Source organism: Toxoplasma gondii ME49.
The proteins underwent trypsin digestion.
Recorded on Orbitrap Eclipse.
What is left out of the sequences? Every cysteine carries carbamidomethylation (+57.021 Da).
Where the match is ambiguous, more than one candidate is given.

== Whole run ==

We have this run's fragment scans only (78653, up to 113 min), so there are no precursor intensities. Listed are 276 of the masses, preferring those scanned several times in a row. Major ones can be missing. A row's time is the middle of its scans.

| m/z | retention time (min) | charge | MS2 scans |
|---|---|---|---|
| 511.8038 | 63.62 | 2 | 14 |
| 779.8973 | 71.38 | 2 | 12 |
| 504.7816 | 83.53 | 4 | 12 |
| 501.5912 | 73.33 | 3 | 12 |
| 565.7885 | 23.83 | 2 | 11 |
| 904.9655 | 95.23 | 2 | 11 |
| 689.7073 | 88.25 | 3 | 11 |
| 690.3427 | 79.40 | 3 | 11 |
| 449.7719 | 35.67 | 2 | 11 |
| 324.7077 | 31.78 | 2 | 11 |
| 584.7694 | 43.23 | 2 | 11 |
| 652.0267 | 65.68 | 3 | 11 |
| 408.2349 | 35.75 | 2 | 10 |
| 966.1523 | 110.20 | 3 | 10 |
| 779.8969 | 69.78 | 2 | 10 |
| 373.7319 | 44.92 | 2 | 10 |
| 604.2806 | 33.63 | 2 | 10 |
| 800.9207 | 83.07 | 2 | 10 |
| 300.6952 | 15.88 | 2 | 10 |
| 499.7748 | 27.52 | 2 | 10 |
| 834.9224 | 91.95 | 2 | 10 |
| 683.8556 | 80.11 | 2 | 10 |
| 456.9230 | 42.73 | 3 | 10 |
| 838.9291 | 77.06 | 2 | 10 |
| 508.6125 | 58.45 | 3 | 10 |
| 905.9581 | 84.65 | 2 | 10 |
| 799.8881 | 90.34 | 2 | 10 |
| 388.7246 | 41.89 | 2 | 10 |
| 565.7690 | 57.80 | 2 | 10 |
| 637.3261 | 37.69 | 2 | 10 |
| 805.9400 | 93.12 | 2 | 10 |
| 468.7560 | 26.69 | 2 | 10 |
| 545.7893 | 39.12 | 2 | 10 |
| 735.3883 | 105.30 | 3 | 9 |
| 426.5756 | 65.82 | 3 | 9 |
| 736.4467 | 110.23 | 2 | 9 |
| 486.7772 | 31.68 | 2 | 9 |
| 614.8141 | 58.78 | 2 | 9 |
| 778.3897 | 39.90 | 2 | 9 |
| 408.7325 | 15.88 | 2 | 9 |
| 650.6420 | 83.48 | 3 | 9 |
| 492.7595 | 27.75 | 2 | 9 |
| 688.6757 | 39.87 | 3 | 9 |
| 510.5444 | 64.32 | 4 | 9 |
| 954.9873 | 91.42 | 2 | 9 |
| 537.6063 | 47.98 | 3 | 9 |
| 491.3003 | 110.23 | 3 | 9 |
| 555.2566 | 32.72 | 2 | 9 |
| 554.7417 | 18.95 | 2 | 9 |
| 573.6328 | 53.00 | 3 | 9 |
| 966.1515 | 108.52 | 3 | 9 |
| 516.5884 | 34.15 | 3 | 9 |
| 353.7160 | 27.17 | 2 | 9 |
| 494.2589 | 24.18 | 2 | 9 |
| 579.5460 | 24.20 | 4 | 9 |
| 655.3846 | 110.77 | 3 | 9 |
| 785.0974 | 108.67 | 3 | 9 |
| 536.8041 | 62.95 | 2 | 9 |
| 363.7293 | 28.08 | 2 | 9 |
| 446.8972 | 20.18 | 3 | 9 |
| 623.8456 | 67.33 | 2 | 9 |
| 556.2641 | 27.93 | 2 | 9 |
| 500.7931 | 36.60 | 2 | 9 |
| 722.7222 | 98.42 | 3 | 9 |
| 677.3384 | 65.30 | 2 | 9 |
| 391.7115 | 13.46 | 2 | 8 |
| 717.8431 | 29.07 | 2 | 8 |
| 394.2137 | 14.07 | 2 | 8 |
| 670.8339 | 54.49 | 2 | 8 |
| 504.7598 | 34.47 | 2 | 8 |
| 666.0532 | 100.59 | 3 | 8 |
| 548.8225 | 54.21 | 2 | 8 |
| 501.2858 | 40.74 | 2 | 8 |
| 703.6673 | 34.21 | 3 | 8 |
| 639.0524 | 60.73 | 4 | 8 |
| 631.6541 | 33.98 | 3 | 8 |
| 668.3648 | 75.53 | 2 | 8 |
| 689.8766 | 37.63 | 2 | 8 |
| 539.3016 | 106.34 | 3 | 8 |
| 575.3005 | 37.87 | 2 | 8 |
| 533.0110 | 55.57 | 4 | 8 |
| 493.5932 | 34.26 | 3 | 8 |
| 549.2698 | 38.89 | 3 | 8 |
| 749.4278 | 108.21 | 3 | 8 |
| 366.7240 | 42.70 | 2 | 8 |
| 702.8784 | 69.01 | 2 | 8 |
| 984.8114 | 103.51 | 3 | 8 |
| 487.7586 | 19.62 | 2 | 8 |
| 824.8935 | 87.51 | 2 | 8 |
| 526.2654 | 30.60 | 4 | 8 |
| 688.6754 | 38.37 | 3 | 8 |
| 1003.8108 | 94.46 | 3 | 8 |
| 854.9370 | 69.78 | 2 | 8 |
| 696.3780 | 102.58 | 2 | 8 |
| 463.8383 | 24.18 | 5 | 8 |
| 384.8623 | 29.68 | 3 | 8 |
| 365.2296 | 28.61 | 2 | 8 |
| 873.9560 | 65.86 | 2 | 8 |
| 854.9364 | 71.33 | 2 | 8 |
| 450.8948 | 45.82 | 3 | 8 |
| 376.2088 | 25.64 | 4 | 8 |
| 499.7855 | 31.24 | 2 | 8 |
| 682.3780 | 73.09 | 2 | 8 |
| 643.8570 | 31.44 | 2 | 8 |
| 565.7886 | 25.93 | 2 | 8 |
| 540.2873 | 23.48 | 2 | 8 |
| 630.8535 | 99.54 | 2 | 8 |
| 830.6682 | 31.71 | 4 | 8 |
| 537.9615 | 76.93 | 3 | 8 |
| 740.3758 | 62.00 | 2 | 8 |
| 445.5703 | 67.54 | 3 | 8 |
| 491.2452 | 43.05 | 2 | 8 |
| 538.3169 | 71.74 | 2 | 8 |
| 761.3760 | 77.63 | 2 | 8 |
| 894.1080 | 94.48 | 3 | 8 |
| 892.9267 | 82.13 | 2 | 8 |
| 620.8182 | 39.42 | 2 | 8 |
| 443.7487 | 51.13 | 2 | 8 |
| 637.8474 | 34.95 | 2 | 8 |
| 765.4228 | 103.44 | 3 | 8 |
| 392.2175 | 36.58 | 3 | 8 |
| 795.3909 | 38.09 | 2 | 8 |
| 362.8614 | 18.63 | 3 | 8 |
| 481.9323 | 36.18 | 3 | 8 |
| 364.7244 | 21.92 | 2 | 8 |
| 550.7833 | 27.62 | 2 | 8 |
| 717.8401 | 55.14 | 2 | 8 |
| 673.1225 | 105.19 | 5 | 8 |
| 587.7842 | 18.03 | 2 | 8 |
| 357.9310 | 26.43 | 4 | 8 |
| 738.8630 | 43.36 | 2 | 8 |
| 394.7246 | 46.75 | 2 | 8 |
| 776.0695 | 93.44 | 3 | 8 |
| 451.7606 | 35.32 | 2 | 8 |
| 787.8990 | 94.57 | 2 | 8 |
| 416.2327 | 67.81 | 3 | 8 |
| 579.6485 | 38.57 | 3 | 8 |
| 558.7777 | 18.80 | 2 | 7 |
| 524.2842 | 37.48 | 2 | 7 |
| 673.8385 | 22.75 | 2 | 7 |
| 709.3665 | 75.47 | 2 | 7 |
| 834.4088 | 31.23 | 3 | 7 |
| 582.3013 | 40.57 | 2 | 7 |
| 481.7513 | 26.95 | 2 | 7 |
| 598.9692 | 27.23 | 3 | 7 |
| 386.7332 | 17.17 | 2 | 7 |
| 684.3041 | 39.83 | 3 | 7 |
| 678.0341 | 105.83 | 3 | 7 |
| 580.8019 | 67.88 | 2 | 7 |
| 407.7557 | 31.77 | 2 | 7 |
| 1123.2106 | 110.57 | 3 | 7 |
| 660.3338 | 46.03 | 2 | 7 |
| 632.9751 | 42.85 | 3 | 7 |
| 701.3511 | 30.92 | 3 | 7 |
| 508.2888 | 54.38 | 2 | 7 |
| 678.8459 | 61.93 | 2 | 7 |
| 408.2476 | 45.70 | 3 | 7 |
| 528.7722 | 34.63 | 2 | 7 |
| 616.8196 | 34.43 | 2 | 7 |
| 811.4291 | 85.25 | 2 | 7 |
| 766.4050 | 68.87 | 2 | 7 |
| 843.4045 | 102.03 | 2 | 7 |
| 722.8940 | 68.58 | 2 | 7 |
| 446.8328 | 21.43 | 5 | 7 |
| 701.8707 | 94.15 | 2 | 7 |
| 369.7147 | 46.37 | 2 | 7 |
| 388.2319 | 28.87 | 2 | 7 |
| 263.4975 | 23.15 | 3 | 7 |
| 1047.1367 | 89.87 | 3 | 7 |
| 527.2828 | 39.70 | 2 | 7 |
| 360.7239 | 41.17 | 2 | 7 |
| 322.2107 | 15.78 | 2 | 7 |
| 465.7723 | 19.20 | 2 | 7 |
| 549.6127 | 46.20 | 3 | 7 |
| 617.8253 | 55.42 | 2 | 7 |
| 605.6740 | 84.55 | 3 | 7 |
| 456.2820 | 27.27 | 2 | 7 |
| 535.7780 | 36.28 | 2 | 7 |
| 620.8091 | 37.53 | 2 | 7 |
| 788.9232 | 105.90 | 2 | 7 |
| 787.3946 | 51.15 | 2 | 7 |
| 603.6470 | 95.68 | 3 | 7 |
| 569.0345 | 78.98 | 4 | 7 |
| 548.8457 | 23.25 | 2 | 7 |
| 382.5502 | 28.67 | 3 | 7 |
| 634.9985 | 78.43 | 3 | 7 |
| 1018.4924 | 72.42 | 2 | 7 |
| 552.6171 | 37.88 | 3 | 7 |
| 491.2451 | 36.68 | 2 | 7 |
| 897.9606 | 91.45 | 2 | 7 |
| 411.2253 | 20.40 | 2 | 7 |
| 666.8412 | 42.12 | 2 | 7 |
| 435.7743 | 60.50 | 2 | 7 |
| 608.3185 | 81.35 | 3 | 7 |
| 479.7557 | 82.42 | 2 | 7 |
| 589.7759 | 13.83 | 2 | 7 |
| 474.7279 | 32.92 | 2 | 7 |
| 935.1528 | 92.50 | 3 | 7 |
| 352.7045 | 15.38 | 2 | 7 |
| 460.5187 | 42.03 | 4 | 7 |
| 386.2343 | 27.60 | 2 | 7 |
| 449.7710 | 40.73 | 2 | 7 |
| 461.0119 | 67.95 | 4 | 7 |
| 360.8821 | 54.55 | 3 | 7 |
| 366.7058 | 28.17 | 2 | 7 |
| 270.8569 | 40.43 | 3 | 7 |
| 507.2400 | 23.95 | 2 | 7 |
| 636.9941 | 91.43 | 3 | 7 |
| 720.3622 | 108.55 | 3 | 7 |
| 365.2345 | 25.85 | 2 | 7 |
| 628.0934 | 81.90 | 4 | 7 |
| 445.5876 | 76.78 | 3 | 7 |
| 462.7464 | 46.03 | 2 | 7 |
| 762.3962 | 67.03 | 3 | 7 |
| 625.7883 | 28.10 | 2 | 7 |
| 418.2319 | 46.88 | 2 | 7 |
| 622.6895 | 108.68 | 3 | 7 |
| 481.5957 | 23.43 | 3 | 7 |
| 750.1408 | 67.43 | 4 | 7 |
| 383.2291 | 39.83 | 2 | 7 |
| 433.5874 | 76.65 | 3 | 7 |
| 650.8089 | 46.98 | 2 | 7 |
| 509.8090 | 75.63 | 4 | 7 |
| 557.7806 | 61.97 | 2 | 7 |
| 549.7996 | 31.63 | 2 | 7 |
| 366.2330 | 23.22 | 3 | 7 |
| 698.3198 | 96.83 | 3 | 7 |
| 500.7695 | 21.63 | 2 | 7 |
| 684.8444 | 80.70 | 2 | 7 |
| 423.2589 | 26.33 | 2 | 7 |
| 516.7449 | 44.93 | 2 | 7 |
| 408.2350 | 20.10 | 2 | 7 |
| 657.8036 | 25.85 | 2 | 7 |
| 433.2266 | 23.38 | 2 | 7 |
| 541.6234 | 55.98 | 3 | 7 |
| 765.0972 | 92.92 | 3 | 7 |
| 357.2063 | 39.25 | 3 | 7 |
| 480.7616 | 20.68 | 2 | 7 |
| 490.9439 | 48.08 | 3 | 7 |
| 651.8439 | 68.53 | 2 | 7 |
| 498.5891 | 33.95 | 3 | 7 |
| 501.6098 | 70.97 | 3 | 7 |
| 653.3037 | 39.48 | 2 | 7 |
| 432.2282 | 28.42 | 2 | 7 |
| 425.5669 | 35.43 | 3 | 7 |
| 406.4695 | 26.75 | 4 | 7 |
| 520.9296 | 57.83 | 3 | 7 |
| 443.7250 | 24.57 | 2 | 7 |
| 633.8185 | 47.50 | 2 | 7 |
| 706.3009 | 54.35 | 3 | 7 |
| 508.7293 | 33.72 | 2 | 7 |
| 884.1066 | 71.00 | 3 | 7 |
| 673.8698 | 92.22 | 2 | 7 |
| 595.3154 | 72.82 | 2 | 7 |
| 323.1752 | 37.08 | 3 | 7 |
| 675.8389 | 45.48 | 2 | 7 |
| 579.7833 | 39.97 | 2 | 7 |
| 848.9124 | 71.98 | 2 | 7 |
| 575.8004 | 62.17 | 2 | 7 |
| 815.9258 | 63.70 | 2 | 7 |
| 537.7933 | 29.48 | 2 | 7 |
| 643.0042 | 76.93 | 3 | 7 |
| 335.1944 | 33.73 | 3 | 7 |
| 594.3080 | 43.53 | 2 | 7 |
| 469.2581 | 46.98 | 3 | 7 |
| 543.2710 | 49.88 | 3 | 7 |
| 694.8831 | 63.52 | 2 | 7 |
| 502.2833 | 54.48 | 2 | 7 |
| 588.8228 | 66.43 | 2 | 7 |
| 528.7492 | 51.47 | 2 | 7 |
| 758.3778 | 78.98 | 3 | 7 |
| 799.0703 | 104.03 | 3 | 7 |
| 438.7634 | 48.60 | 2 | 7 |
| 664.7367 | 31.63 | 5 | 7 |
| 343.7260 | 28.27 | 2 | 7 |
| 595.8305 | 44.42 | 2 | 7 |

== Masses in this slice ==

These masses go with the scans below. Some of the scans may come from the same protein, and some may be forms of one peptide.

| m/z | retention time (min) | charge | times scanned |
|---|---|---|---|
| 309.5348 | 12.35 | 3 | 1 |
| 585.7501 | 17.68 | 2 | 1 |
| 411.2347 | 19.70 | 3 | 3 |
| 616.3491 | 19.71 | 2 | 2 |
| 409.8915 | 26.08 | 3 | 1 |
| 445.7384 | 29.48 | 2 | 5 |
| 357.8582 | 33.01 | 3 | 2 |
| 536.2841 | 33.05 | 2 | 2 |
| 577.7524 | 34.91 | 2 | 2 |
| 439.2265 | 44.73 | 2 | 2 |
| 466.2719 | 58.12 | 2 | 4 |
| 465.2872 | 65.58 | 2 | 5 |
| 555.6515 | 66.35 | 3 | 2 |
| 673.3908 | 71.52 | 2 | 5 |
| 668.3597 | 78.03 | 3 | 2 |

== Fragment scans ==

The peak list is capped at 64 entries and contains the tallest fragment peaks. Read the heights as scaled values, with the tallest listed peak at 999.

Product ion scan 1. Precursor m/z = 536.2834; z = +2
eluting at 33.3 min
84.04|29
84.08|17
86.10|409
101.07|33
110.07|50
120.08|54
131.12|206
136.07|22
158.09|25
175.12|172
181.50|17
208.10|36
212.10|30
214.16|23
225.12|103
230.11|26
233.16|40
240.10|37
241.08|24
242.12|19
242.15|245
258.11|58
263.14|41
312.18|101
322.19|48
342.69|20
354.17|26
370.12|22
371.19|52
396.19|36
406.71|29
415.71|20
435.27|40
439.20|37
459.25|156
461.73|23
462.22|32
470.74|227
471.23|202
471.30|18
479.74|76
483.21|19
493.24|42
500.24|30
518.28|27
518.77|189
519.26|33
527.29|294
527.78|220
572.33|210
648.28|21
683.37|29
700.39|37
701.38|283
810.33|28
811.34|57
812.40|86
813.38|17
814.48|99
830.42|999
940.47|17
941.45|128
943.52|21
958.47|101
Peak labels: 84.04 -> imm(E-H2O) | 86.10 -> imm(L/I) | 101.07 -> imm(Q) | 110.07 -> imm(H) | 120.08 -> imm(F) | 158.09 -> y1-NH3+ | 175.12 -> y1+ | 214.16 -> a2+ | 225.12 -> b2-NH3+ | 230.11 -> int QE-CO | 240.10 -> int QE-H2O | 242.15 -> b2+ | 258.11 -> int QE | 312.18 -> y2+ | 354.17 -> b3-NH3+ | 371.19 -> b3+ | 406.71 -> y6-H2O++ | 415.71 -> y6++ | 459.25 -> y3+ | 470.74 -> y7-H2O++ | 471.23 -> y7-NH3++ | 479.74 -> y7++ | 483.21 -> b4-NH3+ | 500.24 -> b4+ | 572.33 -> y4+ | 683.37 -> y5-H2O+ | 701.38 -> y5+ | 812.40 -> y6-H2O+ | 813.38 -> y6-NH3+ | 830.42 -> y6+ | 941.45 -> y7-NH3+ | 958.47 -> y7+
Interpretation: LQEELFHR (secure)
From: Inner membrane complex protein IMC2A (TGRH88_047510, A0A7J6K072)

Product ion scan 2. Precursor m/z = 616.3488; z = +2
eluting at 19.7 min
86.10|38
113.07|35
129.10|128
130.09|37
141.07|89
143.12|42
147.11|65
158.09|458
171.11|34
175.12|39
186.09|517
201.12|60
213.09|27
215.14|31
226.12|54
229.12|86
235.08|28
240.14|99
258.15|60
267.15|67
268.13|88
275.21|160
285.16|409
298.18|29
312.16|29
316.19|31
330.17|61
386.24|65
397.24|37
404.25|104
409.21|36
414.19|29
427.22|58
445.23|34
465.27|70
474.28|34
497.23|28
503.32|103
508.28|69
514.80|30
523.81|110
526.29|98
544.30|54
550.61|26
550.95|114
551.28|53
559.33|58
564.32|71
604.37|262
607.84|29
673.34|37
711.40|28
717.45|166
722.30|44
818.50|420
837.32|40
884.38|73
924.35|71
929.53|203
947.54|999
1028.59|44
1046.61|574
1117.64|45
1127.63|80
Peak labels: 86.10 -> imm(L/I) | 129.10 -> y1-H2O+ | 130.09 -> y1-NH3+ | 143.12 -> int AV-CO | 147.11 -> y1+ | 158.09 -> a2+ | 171.11 -> int AV | 186.09 -> b2+ | 201.12 -> int TV | 215.14 -> int TI | 229.12 -> int VE | 240.14 -> int EK-H2O | 258.15 -> int EK | 267.15 -> b3-H2O+ | 268.13 -> b3-NH3+ | 275.21 -> y2+ | 285.16 -> b3+ | 298.18 -> int TIT-H2O | 312.16 -> int VET-H2O | 316.19 -> int TIT | 330.17 -> int VET | 386.24 -> y3-H2O+ | 404.25 -> y3+ | 445.23 -> int ETIT | 465.27 -> y8-H2O++ | 474.28 -> y8++ | 497.23 -> b5-H2O+ | 503.32 -> y4+ | 514.80 -> y9-H2O++ | 523.81 -> y9++ | 559.33 -> y10++ | 604.37 -> y5+ | 607.84 -> prec-NH3++ | 717.45 -> y6+ | 818.50 -> y7+ | 929.53 -> y8-H2O+ | 947.54 -> y8+ | 1046.61 -> y9+ | 1117.64 -> y10+
Interpretation: NAVETITVEKK (secure)
From: Inner membrane complex protein IMC2A (TGRH88_047510, A0A7J6K072)

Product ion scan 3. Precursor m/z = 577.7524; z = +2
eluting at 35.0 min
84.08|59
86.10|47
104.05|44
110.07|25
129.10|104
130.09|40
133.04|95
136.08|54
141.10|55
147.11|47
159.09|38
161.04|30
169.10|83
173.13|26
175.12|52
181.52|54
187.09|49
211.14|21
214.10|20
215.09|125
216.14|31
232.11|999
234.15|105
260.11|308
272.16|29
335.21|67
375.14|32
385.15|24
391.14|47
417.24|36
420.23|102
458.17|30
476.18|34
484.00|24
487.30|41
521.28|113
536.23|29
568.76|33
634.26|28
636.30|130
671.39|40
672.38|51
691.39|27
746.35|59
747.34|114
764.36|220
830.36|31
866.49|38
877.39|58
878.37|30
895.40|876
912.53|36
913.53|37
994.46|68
Peak labels: 84.08 -> imm(K-NH3) | 104.05 -> imm(M) | 129.10 -> y1-H2O+ | 130.09 -> y1-NH3+ | 133.04 -> a1+ | 147.11 -> y1+ | 159.09 -> imm(W) | 216.14 -> y2-H2O+ | 232.11 -> a2+ | 234.15 -> y2+ | 260.11 -> b2+ | 375.14 -> int MQD | 391.14 -> b3+ | 420.23 -> y3+ | 476.18 -> int MQDT | 521.28 -> y4+ | 568.76 -> prec-H2O++ | 636.30 -> y5+ | 746.35 -> y6-H2O+ | 747.34 -> y6-NH3+ | 764.36 -> y6+ | 877.39 -> y7-H2O+ | 878.37 -> y7-NH3+ | 895.40 -> y7+ | 994.46 -> y8+
Interpretation: CVMQDTWSK (secure)
From: Inner membrane complex protein IMC2A (TGRH88_047510, A0A7J6K072)

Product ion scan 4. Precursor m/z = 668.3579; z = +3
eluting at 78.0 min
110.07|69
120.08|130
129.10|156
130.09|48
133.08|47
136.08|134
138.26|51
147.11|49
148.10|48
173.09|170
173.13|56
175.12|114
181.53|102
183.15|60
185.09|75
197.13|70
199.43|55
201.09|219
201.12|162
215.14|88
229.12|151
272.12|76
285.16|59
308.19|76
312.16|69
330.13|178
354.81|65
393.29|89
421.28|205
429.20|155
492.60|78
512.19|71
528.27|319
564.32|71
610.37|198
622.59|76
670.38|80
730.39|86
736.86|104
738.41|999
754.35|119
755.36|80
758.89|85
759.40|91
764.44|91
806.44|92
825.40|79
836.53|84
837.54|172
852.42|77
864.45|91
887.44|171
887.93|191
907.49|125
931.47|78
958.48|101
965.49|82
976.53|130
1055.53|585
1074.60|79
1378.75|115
Peak labels: 173.09 -> a2+ | 175.12 -> y1+ | 201.09 -> b2+ | 330.13 -> b3+ | 421.28 -> int PPLL | 429.20 -> b4+ | 528.27 -> b5+ | 738.41 -> y13++ | 958.48 -> y8+ | 1055.53 -> y9+ | 1378.75 -> y12+
Interpretation: AEEVVPPLLPPGKWEGER (probable)
From: Inner membrane complex protein IMC2A (TGRH88_047510, A0A7J6K072)

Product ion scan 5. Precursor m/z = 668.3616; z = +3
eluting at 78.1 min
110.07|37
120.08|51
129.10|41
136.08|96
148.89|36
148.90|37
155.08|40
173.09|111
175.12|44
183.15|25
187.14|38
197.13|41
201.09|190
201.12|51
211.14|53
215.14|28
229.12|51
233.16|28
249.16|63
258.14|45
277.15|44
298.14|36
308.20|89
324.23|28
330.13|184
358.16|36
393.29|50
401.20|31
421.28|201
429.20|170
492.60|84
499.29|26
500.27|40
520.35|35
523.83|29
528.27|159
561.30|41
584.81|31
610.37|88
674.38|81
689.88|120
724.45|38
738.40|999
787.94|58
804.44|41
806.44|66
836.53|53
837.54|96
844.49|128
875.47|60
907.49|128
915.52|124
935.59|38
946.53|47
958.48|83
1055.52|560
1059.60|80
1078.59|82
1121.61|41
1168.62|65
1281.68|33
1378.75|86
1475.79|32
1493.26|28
The same precursor as scan 4 and at about the same time. Recurring here: that scan's b3+, b4+, b5+, y1+, y8+, y9+, y12+ and y13++.
Peak labels: 155.08 -> int PG | 173.09 -> a2+ | 175.12 -> y1+ | 183.15 -> int PL-CO | 197.13 -> int VP | 201.09 -> b2+ | 201.12 -> int EV-CO | 211.14 -> int PL | 229.12 -> int EV | 308.20 -> int PPL | 324.23 -> int PLL | 330.13 -> b3+ | 358.16 -> int EEV | 401.20 -> a4+ | 421.28 -> int PPLL | 429.20 -> b4+ | 500.27 -> a5+ | 528.27 -> b5+ | 584.81 -> y10++ | 689.88 -> y12++ | 738.40 -> y13++ | 787.94 -> y14++ | 958.48 -> y8+ | 1055.52 -> y9+ | 1168.62 -> y10+ | 1281.68 -> y11+ | 1378.75 -> y12+ | 1475.79 -> y13+
Interpretation: AEEVVPPLLPPGKWEGER (secure)
From: Inner membrane complex protein IMC2A (TGRH88_047510, A0A7J6K072)

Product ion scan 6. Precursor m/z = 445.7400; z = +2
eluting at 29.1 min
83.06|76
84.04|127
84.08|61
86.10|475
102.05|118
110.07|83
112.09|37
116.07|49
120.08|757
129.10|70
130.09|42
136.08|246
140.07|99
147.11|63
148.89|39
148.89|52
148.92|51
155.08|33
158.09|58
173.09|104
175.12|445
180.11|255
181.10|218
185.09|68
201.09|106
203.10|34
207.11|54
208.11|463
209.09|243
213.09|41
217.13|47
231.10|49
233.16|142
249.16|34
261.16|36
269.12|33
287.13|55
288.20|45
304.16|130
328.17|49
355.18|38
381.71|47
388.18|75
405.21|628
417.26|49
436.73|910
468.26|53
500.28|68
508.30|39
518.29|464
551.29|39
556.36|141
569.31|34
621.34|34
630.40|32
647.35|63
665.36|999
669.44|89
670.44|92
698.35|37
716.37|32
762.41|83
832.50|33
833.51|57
Peak labels: 84.04 -> imm(E-H2O) | 86.10 -> imm(L/I) | 102.05 -> imm(E) | 112.09 -> imm(R-NH3) | 120.08 -> imm(F) | 158.09 -> y1-NH3+ | 175.12 -> y1+ | 203.10 -> int TE-CO | 208.11 -> b2-H2O+ | 209.09 -> b2-NH3+ | 213.09 -> int TE-H2O | 231.10 -> int TE | 233.16 -> int FL-CO | 261.16 -> int FL | 287.13 -> y2-NH3+ | 304.16 -> y2+ | 355.18 -> b3-H2O+ | 381.71 -> y6++ | 388.18 -> y3-NH3+ | 405.21 -> y3+ | 436.73 -> prec-H2O++ | 468.26 -> b4-H2O+ | 500.28 -> y4-H2O+ | 518.29 -> y4+ | 569.31 -> b5-H2O+ | 647.35 -> y5-H2O+ | 665.36 -> y5+ | 698.35 -> b6-H2O+ | 716.37 -> b6+ | 762.41 -> y6+
Interpretation: QPFLTER (secure)
From: Inner membrane complex protein IMC2A (TGRH88_047510, A0A7J6K072)

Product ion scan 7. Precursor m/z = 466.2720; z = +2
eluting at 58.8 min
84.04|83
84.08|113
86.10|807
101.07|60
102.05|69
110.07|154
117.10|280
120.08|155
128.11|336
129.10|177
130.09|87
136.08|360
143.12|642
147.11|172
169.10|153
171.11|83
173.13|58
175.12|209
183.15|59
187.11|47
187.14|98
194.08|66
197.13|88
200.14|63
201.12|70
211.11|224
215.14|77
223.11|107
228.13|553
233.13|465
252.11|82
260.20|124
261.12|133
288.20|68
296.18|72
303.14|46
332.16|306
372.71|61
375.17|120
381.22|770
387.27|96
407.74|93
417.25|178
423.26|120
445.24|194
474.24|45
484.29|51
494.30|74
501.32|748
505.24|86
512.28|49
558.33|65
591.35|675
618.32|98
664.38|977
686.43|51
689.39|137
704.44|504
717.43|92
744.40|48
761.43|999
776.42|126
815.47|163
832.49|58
Peak labels: 86.10 -> imm(L/I) | 136.08 -> imm(Y) | 143.12 -> a2+ | 171.11 -> b2+ | 175.12 -> y1+ | 233.13 -> int PY-CO | 261.12 -> int PY | 288.20 -> y2+ | 372.71 -> y6-NH3++ | 375.17 -> int PYN | 381.22 -> y6++ | 387.27 -> y3+ | 474.24 -> int PYNV | 484.29 -> y4-NH3+ | 501.32 -> y4+ | 664.38 -> y5+ | 744.40 -> y6-NH3+ | 761.43 -> y6+
Interpretation: GLPYNVLR (secure)
From: Inner membrane complex protein IMC2A (TGRH88_047510, A0A7J6K072)

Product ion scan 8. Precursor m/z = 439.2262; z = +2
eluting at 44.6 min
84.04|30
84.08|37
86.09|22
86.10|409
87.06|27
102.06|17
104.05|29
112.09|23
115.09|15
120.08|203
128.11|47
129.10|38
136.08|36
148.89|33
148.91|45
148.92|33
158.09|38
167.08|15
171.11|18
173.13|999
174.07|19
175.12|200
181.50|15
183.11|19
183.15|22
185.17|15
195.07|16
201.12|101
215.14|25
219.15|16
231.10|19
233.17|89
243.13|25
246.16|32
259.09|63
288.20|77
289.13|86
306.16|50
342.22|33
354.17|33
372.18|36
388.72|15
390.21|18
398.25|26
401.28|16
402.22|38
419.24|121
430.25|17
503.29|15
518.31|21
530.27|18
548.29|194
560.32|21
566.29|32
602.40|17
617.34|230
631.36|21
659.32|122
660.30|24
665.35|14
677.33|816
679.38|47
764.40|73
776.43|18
Peak labels: 84.04 -> imm(E-H2O) | 86.10 -> imm(L/I) | 102.06 -> imm(E) | 104.05 -> imm(M) | 112.09 -> imm(R-NH3) | 158.09 -> y1-NH3+ | 173.13 -> a2+ | 175.12 -> y1+ | 183.11 -> b2-H2O+ | 201.12 -> b2+ | 215.14 -> int IE-CO | 231.10 -> int EE-CO | 243.13 -> int IE | 259.09 -> int EE | 289.13 -> y2-NH3+ | 306.16 -> y2+ | 354.17 -> int IEE-H2O | 372.18 -> int IEE | 402.22 -> y3-NH3+ | 419.24 -> y3+ | 530.27 -> y4-H2O+ | 548.29 -> y4+ | 659.32 -> y5-H2O+ | 660.30 -> y5-NH3+ | 677.33 -> y5+
Interpretation: SIEELMR (secure)
From: Inner membrane complex protein IMC2A (TGRH88_047510, A0A7J6K072)
Probably mixed in: LFGGLGSAR (2+), giving 246.16 -> y2+ | 390.21 -> y4+ | 503.29 -> y5+ | 560.32 -> y6+ | 617.34 -> y7+

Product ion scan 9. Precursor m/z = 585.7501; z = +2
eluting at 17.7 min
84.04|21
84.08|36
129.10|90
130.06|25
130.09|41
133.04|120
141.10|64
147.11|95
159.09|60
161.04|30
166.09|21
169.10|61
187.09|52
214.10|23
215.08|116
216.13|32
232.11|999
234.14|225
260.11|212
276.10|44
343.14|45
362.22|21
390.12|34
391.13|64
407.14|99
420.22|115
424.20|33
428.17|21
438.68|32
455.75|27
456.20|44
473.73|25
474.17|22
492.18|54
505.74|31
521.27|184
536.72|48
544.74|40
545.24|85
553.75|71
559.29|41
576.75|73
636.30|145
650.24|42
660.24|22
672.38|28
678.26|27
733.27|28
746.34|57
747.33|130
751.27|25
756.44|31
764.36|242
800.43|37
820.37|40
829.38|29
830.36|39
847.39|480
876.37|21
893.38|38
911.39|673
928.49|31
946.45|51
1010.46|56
Compared with scan 3, this peptide measures about 16.00 Da heavier. Recurring here: scan 3's b2+, y1+, y2+, y3+, y4+, y5+ and y6+. Moved by the same mass: that scan's b3+ to 407.14, y7+ to 911.39, y8+ to 1010.46.
Peak labels: 84.04 -> imm(Q-NH3) | 84.08 -> imm(K-NH3) | 129.10 -> y1-H2O+ | 130.09 -> y1-NH3+ | 133.04 -> a1+ | 147.11 -> y1+ | 159.09 -> imm(W) | 216.13 -> y2-H2O+ | 232.11 -> a2+ | 234.14 -> y2+ | 260.11 -> b2+ | 276.10 -> int M(ox)Q | 343.14 -> b3-CH4SO+ | 391.13 -> int M(ox)QD | 407.14 -> b3+ | 420.22 -> y3+ | 424.20 -> y7-CH4SO++ | 456.20 -> y7++ | 473.73 -> y8-CH4SO++ | 492.18 -> int M(ox)QDT | 505.74 -> y8++ | 521.27 -> y4+ | 553.75 -> prec-CH4SO++ | 576.75 -> prec-H2O++ | 636.30 -> y5+ | 733.27 -> b6-H2O+ | 746.34 -> y6-H2O+ | 747.33 -> y6-NH3+ | 751.27 -> b6+ | 764.36 -> y6+ | 847.39 -> y7-CH4SO+ | 893.38 -> y7-H2O+ | 911.39 -> y7+ | 1010.46 -> y8+
Interpretation: CVM(ox)QDTWSK (secure)
From: Inner membrane complex protein IMC2A (TGRH88_047510, A0A7J6K072)

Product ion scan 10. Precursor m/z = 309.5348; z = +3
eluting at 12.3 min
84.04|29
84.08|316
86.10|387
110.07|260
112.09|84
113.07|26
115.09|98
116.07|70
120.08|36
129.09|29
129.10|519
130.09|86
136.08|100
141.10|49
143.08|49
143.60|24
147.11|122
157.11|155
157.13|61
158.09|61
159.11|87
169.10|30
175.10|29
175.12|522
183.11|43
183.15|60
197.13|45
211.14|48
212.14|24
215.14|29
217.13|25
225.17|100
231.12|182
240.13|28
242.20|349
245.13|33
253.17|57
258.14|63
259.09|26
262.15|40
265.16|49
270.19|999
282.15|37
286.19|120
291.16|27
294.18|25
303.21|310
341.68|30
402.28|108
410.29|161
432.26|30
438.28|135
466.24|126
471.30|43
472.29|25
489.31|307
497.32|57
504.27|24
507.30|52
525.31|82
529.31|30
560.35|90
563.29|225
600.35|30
Peak labels: 84.08 -> imm(K-NH3) | 86.10 -> imm(L/I) | 112.09 -> imm(R-NH3) | 141.10 -> int PA-CO | 143.60 -> y2-NH3++ | 157.11 -> y1-H2O+ | 158.09 -> y1-NH3+ | 169.10 -> int PA | 175.12 -> y1+ | 183.15 -> int LP-CO | 211.14 -> int LP | 240.13 -> int ASV-H2O | 242.20 -> a2+ | 253.17 -> b2-NH3+ | 258.14 -> int ASV | 270.19 -> b2+ | 286.19 -> y2-NH3+ | 303.21 -> y2+ | 402.28 -> y3+ | 410.29 -> a4+ | 438.28 -> b4+ | 471.30 -> y4-H2O+ | 472.29 -> y4-NH3+ | 489.31 -> y4+ | 497.32 -> a5+ | 507.30 -> b5-H2O+ | 525.31 -> b5+ | 560.35 -> y5+
Interpretation: RLPASVKR (secure)
From: Inner membrane complex protein IMC2A (TGRH88_047510, A0A7J6K072)

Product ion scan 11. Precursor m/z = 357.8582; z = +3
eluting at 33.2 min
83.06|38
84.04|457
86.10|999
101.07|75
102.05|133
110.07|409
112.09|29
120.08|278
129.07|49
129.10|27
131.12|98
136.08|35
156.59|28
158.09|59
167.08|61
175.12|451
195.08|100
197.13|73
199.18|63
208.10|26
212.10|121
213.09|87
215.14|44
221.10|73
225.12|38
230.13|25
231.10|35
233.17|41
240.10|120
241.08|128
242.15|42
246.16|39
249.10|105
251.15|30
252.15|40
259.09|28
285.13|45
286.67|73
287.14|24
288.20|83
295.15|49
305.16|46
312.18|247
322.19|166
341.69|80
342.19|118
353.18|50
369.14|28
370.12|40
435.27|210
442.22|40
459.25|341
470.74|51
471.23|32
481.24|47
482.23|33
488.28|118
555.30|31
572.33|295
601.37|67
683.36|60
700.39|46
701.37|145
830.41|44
The same neutral mass as scan 1, in a different charge state and at about the same time. Recurring here: scan 1's b2+, y1+, y2+, y3+, y4+, y5+ and y6+.
Peak labels: 84.04 -> imm(E-H2O) | 86.10 -> imm(L/I) | 101.07 -> imm(Q) | 102.05 -> imm(E) | 110.07 -> imm(H) | 112.09 -> imm(R-NH3) | 120.08 -> imm(F) | 156.59 -> y2++ | 158.09 -> y1-NH3+ | 175.12 -> y1+ | 225.12 -> b2-NH3+ | 230.13 -> y3++ | 231.10 -> int EE-CO | 241.08 -> int EE-H2O | 242.15 -> b2+ | 259.09 -> int EE | 285.13 -> int FH | 286.67 -> y4++ | 295.15 -> y2-NH3+ | 312.18 -> y2+ | 342.19 -> y5-H2O++ | 353.18 -> b3-H2O+ | 442.22 -> y3-NH3+ | 459.25 -> y3+ | 470.74 -> y7-H2O++ | 471.23 -> y7-NH3++ | 555.30 -> y4-NH3+ | 572.33 -> y4+ | 683.36 -> y5-H2O+ | 701.37 -> y5+ | 830.41 -> y6+
Interpretation: LQEELFHR (secure)
From: Inner membrane complex protein IMC2A (TGRH88_047510, A0A7J6K072)

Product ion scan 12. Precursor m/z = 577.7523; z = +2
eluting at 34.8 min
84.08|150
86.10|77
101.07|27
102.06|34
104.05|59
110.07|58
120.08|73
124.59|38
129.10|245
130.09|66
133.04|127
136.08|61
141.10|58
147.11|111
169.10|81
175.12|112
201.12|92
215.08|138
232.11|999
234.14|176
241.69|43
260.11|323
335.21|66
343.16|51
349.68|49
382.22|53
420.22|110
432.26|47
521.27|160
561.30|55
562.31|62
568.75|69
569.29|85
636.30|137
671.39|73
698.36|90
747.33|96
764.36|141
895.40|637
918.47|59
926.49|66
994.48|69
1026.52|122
The same precursor as scan 3 and at about the same time. Recurring here: that scan's b2+, y1+, y2+, y3+, y4+, y5+, y6+ and y7+.
Peak labels: 84.08 -> imm(K-NH3) | 101.07 -> imm(Q) | 104.05 -> imm(M) | 129.10 -> y1-H2O+ | 130.09 -> y1-NH3+ | 133.04 -> a1+ | 147.11 -> y1+ | 232.11 -> a2+ | 234.14 -> y2+ | 260.11 -> b2+ | 420.22 -> y3+ | 521.27 -> y4+ | 568.75 -> prec-H2O++ | 636.30 -> y5+ | 747.33 -> y6-NH3+ | 764.36 -> y6+ | 895.40 -> y7+ | 994.48 -> y8+
Interpretation: CVMQDTWSK (secure)
From: Inner membrane complex protein IMC2A (TGRH88_047510, A0A7J6K072)

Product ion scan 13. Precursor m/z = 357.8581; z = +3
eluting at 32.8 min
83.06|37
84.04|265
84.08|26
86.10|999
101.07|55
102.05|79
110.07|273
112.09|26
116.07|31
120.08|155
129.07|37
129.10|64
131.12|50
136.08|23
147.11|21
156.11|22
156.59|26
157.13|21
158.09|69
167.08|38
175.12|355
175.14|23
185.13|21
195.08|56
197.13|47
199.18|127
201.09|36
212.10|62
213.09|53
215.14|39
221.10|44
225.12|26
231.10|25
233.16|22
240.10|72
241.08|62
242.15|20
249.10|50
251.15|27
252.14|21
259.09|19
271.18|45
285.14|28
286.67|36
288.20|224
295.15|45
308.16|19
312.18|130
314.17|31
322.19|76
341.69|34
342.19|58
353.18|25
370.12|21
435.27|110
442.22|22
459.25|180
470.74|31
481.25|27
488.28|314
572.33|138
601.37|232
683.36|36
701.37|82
Same neutral mass as scan 1, at another charge. Recurring here: that scan's b2+, y1+, y2+, y3+, y4+ and y5+.
Peak labels: 84.04 -> imm(E-H2O) | 86.10 -> imm(L/I) | 101.07 -> imm(Q) | 102.05 -> imm(E) | 110.07 -> imm(H) | 112.09 -> imm(R-NH3) | 120.08 -> imm(F) | 156.59 -> y2++ | 158.09 -> y1-NH3+ | 175.12 -> y1+ | 225.12 -> b2-NH3+ | 231.10 -> int EE-CO | 241.08 -> int EE-H2O | 242.15 -> b2+ | 259.09 -> int EE | 285.14 -> int FH | 286.67 -> y4++ | 295.15 -> y2-NH3+ | 312.18 -> y2+ | 353.18 -> b3-H2O+ | 442.22 -> y3-NH3+ | 459.25 -> y3+ | 470.74 -> y7-H2O++ | 572.33 -> y4+ | 683.36 -> y5-H2O+ | 701.37 -> y5+
Interpretation: LQEELFHR (secure)
From: Inner membrane complex protein IMC2A (TGRH88_047510, A0A7J6K072)

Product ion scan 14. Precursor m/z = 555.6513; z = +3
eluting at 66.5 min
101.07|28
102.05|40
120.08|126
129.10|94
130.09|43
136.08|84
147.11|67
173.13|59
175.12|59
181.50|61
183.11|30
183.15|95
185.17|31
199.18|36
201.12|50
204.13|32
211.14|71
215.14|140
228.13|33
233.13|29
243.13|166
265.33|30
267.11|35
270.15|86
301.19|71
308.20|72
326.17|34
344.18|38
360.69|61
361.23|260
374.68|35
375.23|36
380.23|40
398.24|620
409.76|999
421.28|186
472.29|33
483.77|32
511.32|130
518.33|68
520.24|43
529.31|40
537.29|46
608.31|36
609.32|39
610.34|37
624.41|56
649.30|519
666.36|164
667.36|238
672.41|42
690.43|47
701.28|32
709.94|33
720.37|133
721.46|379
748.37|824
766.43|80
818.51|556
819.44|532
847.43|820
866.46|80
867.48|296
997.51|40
Peak labels: 102.05 -> imm(E) | 129.10 -> y1-H2O+ | 130.09 -> y1-NH3+ | 136.08 -> imm(Y) | 147.11 -> y1+ | 183.15 -> int PL-CO | 204.13 -> y2+ | 211.14 -> int PL | 301.19 -> y3+ | 308.20 -> int PPL | 361.23 -> y7++ | 374.68 -> b6++ | 380.23 -> y4-H2O+ | 398.24 -> y4+ | 409.76 -> y8++ | 421.28 -> int PPLL | 511.32 -> y5+ | 518.33 -> int PPLLP | 624.41 -> y6+ | 649.30 -> b5+ | 720.37 -> a6+ | 721.46 -> y7+ | 748.37 -> b6+ | 818.51 -> y8+ | 819.44 -> a7+ | 847.43 -> b7+
Interpretation: YRAEEVVPPLLPPGK (secure)
From: Inner membrane complex protein IMC2A (TGRH88_047510, A0A7J6K072)

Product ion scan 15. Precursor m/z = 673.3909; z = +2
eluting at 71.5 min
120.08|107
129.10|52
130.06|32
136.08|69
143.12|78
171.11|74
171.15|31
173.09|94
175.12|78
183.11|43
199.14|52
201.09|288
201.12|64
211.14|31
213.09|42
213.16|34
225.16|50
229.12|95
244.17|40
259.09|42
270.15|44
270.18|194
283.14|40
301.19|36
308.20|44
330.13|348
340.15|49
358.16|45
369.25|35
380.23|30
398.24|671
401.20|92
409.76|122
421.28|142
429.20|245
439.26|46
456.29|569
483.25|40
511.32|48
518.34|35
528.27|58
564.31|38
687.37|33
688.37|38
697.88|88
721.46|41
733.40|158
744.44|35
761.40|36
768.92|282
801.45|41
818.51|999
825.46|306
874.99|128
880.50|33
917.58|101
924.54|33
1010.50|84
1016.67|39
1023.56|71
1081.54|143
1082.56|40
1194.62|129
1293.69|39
Relative to scan 14, this peptide measures about 319.16 Da lighter. The peaks in common include that scan's y3+, y4+, y5+, y7+, y8+ and y8++. Shifted by that mass: that scan's b5+ to 330.13 (b3+ here), b6+ to 429.20 (b4+ here), b7+ to 528.27 (b5+ here).
Peak labels: 129.10 -> y1-H2O+ | 171.15 -> int VV-CO | 173.09 -> a2+ | 199.14 -> int VV | 201.09 -> b2+ | 201.12 -> int EV-CO | 211.14 -> int PL | 229.12 -> int EV | 259.09 -> int EE | 301.19 -> y3+ | 308.20 -> int PPL | 330.13 -> b3+ | 340.15 -> int EEV-H2O | 358.16 -> int EEV | 380.23 -> y4-H2O+ | 398.24 -> y4+ | 401.20 -> a4+ | 409.76 -> y8++ | 421.28 -> int PPLL | 429.20 -> b4+ | 511.32 -> y5+ | 518.34 -> int PPLLP | 528.27 -> b5+ | 721.46 -> y7+ | 818.51 -> y8+ | 917.58 -> y9+
Interpretation: AEEVVPPLLPPGK (secure)
From: Inner membrane complex protein IMC2A (TGRH88_047510, A0A7J6K072)

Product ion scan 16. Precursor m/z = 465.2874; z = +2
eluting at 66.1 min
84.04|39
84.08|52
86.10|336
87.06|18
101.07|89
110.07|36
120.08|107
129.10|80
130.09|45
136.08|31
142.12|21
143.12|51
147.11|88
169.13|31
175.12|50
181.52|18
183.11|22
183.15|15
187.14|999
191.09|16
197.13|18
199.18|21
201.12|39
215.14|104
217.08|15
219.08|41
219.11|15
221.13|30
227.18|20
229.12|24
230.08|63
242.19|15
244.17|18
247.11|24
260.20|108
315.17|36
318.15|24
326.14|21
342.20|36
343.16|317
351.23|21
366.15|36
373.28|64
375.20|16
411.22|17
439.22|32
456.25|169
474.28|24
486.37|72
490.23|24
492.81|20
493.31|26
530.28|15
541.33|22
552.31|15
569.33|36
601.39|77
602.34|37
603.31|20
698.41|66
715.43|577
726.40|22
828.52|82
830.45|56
Peak labels: 84.08 -> imm(K-NH3) | 86.10 -> imm(L/I) | 87.06 -> imm(N) | 129.10 -> y1-H2O+ | 130.09 -> y1-NH3+ | 147.11 -> y1+ | 187.14 -> a2+ | 197.13 -> b2-H2O+ | 199.18 -> int LL-CO | 201.12 -> int DL-CO | 215.14 -> b2+ | 227.18 -> int LL | 229.12 -> int DL | 230.08 -> int ND | 242.19 -> y2-H2O+ | 260.20 -> y2+ | 342.20 -> int DLL | 343.16 -> int LND | 373.28 -> y3+ | 456.25 -> int LNDL | 486.37 -> y4+ | 601.39 -> y5+ | 698.41 -> y6-NH3+ | 715.43 -> y6+ | 828.52 -> y7+
Interpretation: TLNDLLLK (secure)
From: Inner membrane complex protein IMC2A (TGRH88_047510, A0A7J6K072)
Probably mixed in: KACGLLFLDAER (3+), giving 175.12 -> y1+ | 375.20 -> y3+ | 490.23 -> y4+ | 530.28 -> b5+ | 603.31 -> y5+

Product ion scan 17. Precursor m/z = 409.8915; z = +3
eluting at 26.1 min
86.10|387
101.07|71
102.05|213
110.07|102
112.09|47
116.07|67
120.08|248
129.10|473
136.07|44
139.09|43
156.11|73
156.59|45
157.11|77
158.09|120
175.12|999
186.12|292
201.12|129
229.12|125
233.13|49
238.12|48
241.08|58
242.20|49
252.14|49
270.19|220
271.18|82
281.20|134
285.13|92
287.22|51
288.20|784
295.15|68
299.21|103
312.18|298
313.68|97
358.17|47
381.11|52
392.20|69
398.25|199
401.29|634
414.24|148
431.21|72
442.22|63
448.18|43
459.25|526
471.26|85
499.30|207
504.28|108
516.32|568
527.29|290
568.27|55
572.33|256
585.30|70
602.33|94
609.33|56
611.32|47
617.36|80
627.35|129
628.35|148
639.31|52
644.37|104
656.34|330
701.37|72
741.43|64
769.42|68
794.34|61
Against scan 11, the neutral mass is about 156.10 Da heavier. Shared peaks include scan 11's y1+, y2+, y2++, y3+, y4+ and y5+. Shifted by that mass: scan 11's b2+ to 398.25 (b3+ here).
Peak labels: 86.10 -> imm(L/I) | 101.07 -> imm(Q) | 102.05 -> imm(E) | 110.07 -> imm(H) | 112.09 -> imm(R-NH3) | 120.08 -> imm(F) | 156.59 -> y2++ | 157.11 -> y1-H2O+ | 158.09 -> y1-NH3+ | 175.12 -> y1+ | 242.20 -> a2+ | 270.19 -> b2+ | 285.13 -> int FH | 295.15 -> y2-NH3+ | 312.18 -> y2+ | 398.25 -> b3+ | 442.22 -> y3-NH3+ | 459.25 -> y3+ | 499.30 -> a4+ | 527.29 -> b4+ | 572.33 -> y4+ | 628.35 -> a5+ | 639.31 -> b5-NH3+ | 656.34 -> b5+ | 701.37 -> y5+ | 741.43 -> a6+ | 769.42 -> b6+
Interpretation: RLQEELFHR (secure)
From: Inner membrane complex protein IMC2A (TGRH88_047510, A0A7J6K072)

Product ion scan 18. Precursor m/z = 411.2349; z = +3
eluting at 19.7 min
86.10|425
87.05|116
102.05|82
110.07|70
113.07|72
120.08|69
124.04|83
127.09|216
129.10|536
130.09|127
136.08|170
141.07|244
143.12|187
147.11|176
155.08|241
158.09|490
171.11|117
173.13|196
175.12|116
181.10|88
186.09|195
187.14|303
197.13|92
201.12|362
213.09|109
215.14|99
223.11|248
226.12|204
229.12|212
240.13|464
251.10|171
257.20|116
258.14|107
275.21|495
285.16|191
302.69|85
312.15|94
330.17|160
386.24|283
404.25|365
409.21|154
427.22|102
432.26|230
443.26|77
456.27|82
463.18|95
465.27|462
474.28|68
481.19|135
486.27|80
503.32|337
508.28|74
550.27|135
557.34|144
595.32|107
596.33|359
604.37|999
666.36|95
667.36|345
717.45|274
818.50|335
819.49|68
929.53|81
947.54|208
The same neutral mass as scan 2, at another charge and at about the same time. The peaks in common include that scan's y2+, y3+, y4+, y5+, y6+, y7+, y8+ and y8++.
Peak labels: 86.10 -> imm(L/I) | 87.05 -> a1+ | 102.05 -> imm(E) | 129.10 -> y1-H2O+ | 130.09 -> y1-NH3+ | 143.12 -> int AV-CO | 147.11 -> y1+ | 158.09 -> a2+ | 171.11 -> int AV | 173.13 -> int TV-CO | 186.09 -> b2+ | 187.14 -> int TI-CO | 197.13 -> int TI-H2O | 201.12 -> int TV | 215.14 -> int TI | 229.12 -> int VE | 240.13 -> int EK-H2O | 257.20 -> y2-H2O+ | 258.14 -> int EK | 275.21 -> y2+ | 285.16 -> b3+ | 302.69 -> y5++ | 312.15 -> int VET-H2O | 330.17 -> int VET | 386.24 -> y3-H2O+ | 404.25 -> y3+ | 465.27 -> y8-H2O++ | 474.28 -> y8++ | 503.32 -> y4+ | 604.37 -> y5+ | 717.45 -> y6+ | 818.50 -> y7+ | 929.53 -> y8-H2O+ | 947.54 -> y8+
Interpretation: NAVETITVEKK (secure)
From: Inner membrane complex protein IMC2A (TGRH88_047510, A0A7J6K072)

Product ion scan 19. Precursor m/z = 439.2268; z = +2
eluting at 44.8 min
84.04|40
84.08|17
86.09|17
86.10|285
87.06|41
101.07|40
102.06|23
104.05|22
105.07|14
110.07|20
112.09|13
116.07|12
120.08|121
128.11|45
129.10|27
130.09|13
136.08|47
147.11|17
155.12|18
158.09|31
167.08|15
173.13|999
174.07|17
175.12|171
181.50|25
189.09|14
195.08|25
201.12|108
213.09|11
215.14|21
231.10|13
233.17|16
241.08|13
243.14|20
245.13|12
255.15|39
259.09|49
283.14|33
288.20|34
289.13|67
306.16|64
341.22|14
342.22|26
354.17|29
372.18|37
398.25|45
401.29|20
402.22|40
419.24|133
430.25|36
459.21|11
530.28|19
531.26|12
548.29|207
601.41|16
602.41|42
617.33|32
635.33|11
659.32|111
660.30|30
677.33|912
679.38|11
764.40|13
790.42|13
Same precursor as scan 8 and at about the same time. The peaks in common include that scan's b2+, y1+, y2+, y3+, y4+ and y5+.
Peak labels: 84.04 -> imm(E-H2O) | 86.10 -> imm(L/I) | 102.06 -> imm(E) | 104.05 -> imm(M) | 112.09 -> imm(R-NH3) | 158.09 -> y1-NH3+ | 173.13 -> a2+ | 175.12 -> y1+ | 201.12 -> b2+ | 215.14 -> int IE-CO | 231.10 -> int EE-CO | 241.08 -> int EE-H2O | 243.14 -> int IE | 245.13 -> int LM | 259.09 -> int EE | 289.13 -> y2-NH3+ | 306.16 -> y2+ | 354.17 -> int IEE-H2O | 372.18 -> int IEE | 402.22 -> y3-NH3+ | 419.24 -> y3+ | 459.21 -> b4+ | 530.28 -> y4-H2O+ | 531.26 -> y4-NH3+ | 548.29 -> y4+ | 659.32 -> y5-H2O+ | 660.30 -> y5-NH3+ | 677.33 -> y5+ | 790.42 -> y6+
Interpretation: SIEELMR (secure)
From: Inner membrane complex protein IMC2A (TGRH88_047510, A0A7J6K072)

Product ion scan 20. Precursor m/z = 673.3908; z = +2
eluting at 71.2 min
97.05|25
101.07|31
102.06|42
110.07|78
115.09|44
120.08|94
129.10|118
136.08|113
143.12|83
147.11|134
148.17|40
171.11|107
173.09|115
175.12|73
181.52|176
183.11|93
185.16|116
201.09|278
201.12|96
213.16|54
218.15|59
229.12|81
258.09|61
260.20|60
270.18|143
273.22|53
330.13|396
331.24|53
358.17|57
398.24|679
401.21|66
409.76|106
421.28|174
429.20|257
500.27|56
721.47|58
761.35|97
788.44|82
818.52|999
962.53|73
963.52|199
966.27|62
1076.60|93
Same precursor as scan 15 and at about the same time. Shared peaks include that scan's b2+, b3+, b4+, y4+, y8+ and y8++.
Peak labels: 102.06 -> imm(E) | 129.10 -> y1-H2O+ | 147.11 -> y1+ | 173.09 -> a2+ | 201.09 -> b2+ | 201.12 -> int EV-CO | 229.12 -> int EV | 330.13 -> b3+ | 398.24 -> y4+ | 401.21 -> a4+ | 409.76 -> y8++ | 421.28 -> int PPLL | 429.20 -> b4+ | 818.52 -> y8+
Interpretation: AEEVVPPLLPPGK (secure)
From: Inner membrane complex protein IMC2A (TGRH88_047510, A0A7J6K072)

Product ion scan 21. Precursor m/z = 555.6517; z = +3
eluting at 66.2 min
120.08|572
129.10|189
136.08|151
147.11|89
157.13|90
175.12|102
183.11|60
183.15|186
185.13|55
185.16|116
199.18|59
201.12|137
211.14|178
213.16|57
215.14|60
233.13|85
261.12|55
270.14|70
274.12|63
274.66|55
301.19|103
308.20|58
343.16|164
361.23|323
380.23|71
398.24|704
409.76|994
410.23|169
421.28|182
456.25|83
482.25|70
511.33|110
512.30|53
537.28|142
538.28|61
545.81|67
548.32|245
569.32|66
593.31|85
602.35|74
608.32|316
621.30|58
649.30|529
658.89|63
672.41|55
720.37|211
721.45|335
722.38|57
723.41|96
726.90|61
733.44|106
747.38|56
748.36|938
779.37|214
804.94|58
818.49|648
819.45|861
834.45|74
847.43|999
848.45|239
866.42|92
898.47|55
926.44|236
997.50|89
Same precursor as scan 14 and at about the same time. Recurring here: scan 14's b6+, b7+, y1+, y3+, y4+, y5+, y7++ and y8++.
Peak labels: 129.10 -> y1-H2O+ | 136.08 -> imm(Y) | 147.11 -> y1+ | 183.15 -> int PL-CO | 211.14 -> int PL | 301.19 -> y3+ | 308.20 -> int PPL | 361.23 -> y7++ | 380.23 -> y4-H2O+ | 398.24 -> y4+ | 409.76 -> y8++ | 421.28 -> int PPLL | 511.33 -> y5+ | 621.30 -> a5+ | 649.30 -> b5+ | 720.37 -> a6+ | 748.36 -> b6+ | 847.43 -> b7+
Interpretation: YRAEEVVPPLLPPGK (secure)
From: Inner membrane complex protein IMC2A (TGRH88_047510, A0A7J6K072)

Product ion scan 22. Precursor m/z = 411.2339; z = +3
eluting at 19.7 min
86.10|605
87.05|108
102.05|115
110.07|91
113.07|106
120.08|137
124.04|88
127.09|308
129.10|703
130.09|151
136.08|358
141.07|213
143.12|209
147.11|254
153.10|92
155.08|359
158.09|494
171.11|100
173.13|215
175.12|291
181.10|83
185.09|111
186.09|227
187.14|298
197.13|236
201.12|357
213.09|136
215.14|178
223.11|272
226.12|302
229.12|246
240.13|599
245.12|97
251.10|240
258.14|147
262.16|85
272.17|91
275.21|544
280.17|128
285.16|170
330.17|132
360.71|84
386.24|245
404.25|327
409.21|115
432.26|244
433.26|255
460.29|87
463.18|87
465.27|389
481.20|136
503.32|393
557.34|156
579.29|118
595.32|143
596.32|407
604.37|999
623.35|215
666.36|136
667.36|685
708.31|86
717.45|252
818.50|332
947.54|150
The same precursor as scan 18 and at about the same time. Recurring here: that scan's y1+, y2+, y3+, y4+, y5+, y6+, y7+ and y8+.
Peak labels: 86.10 -> imm(L/I) | 87.05 -> a1+ | 102.05 -> imm(E) | 129.10 -> y1-H2O+ | 130.09 -> y1-NH3+ | 147.11 -> y1+ | 158.09 -> a2+ | 186.09 -> b2+ | 275.21 -> y2+ | 285.16 -> b3+ | 330.17 -> int VET | 386.24 -> y3-H2O+ | 404.25 -> y3+ | 465.27 -> y8-H2O++ | 503.32 -> y4+ | 604.37 -> y5+ | 717.45 -> y6+ | 818.50 -> y7+ | 947.54 -> y8+
Interpretation: NAVETITVEKK (secure)
From: Inner membrane complex protein IMC2A (TGRH88_047510, A0A7J6K072)

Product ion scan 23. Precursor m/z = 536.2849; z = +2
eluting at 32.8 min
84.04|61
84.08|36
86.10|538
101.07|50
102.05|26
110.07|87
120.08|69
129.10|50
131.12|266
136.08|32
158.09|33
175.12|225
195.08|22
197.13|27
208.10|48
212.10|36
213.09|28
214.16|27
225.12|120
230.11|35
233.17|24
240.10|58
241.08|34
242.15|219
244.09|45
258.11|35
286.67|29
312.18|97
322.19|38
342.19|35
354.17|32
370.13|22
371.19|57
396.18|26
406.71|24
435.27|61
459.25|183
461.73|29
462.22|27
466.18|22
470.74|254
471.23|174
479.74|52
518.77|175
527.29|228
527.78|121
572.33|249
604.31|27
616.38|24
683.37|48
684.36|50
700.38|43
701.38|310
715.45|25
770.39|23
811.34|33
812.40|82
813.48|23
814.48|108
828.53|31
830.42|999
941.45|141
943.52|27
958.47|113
The same neutral mass as scan 11, at another charge and at about the same time. Recurring here: that scan's b2+, y1+, y2+, y3+, y4+, y4++, y5+ and y6+.
Peak labels: 84.04 -> imm(E-H2O) | 86.10 -> imm(L/I) | 101.07 -> imm(Q) | 102.05 -> imm(E) | 110.07 -> imm(H) | 120.08 -> imm(F) | 158.09 -> y1-NH3+ | 175.12 -> y1+ | 214.16 -> a2+ | 225.12 -> b2-NH3+ | 230.11 -> int QE-CO | 240.10 -> int QE-H2O | 242.15 -> b2+ | 258.11 -> int QE | 286.67 -> y4++ | 312.18 -> y2+ | 354.17 -> b3-NH3+ | 371.19 -> b3+ | 406.71 -> y6-H2O++ | 459.25 -> y3+ | 470.74 -> y7-H2O++ | 471.23 -> y7-NH3++ | 479.74 -> y7++ | 572.33 -> y4+ | 683.37 -> y5-H2O+ | 701.38 -> y5+ | 812.40 -> y6-H2O+ | 830.42 -> y6+ | 941.45 -> y7-NH3+ | 958.47 -> y7+
Interpretation: LQEELFHR (secure)
From: Inner membrane complex protein IMC2A (TGRH88_047510, A0A7J6K072)

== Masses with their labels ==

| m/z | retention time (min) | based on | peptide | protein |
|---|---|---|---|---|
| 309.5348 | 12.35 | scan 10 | RLPASVKR | Inner membrane complex protein IMC2A (A0A7J6K072) |
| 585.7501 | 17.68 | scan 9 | CVM(ox)QDTWSK | Inner membrane complex protein IMC2A (A0A7J6K072) |
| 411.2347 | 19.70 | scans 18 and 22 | NAVETITVEKK | Inner membrane complex protein IMC2A (A0A7J6K072) |
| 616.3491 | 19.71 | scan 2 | NAVETITVEKK | Inner membrane complex protein IMC2A (A0A7J6K072) |
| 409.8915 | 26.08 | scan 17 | RLQEELFHR | Inner membrane complex protein IMC2A (A0A7J6K072) |
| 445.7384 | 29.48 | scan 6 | QPFLTER | Inner membrane complex protein IMC2A (A0A7J6K072) |
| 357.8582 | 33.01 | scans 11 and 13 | LQEELFHR | Inner membrane complex protein IMC2A (A0A7J6K072) |
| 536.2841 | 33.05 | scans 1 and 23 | LQEELFHR | Inner membrane complex protein IMC2A (A0A7J6K072) |
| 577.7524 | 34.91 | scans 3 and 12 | CVMQDTWSK | Inner membrane complex protein IMC2A (A0A7J6K072) |
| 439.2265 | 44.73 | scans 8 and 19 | SIEELMR | Inner membrane complex protein IMC2A (A0A7J6K072) |
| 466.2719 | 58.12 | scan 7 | GLPYNVLR | Inner membrane complex protein IMC2A (A0A7J6K072) |
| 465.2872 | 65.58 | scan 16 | TLNDLLLK | Inner membrane complex protein IMC2A (A0A7J6K072) |
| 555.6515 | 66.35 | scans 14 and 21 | YRAEEVVPPLLPPGK | Inner membrane complex protein IMC2A (A0A7J6K072) |
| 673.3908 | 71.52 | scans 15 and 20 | AEEVVPPLLPPGK | Inner membrane complex protein IMC2A (A0A7J6K072) |
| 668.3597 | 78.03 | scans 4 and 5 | AEEVVPPLLPPGKWEGER | Inner membrane complex protein IMC2A (A0A7J6K072) |

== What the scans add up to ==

- Scans 1, 2, 3, 4, 5, 6, 7, 8, 9, 10, 11, 12, 13, 14, 15, 16, 17, 18, 19, 20, 21, 22 and 23: 12 peptides of Inner membrane complex protein IMC2A (TGRH88_047510, A0A7J6K072). These scans cover residues 232-238, 245-252, 261-276, 280-287, 320-346 and 363-382 of its 1596 residues.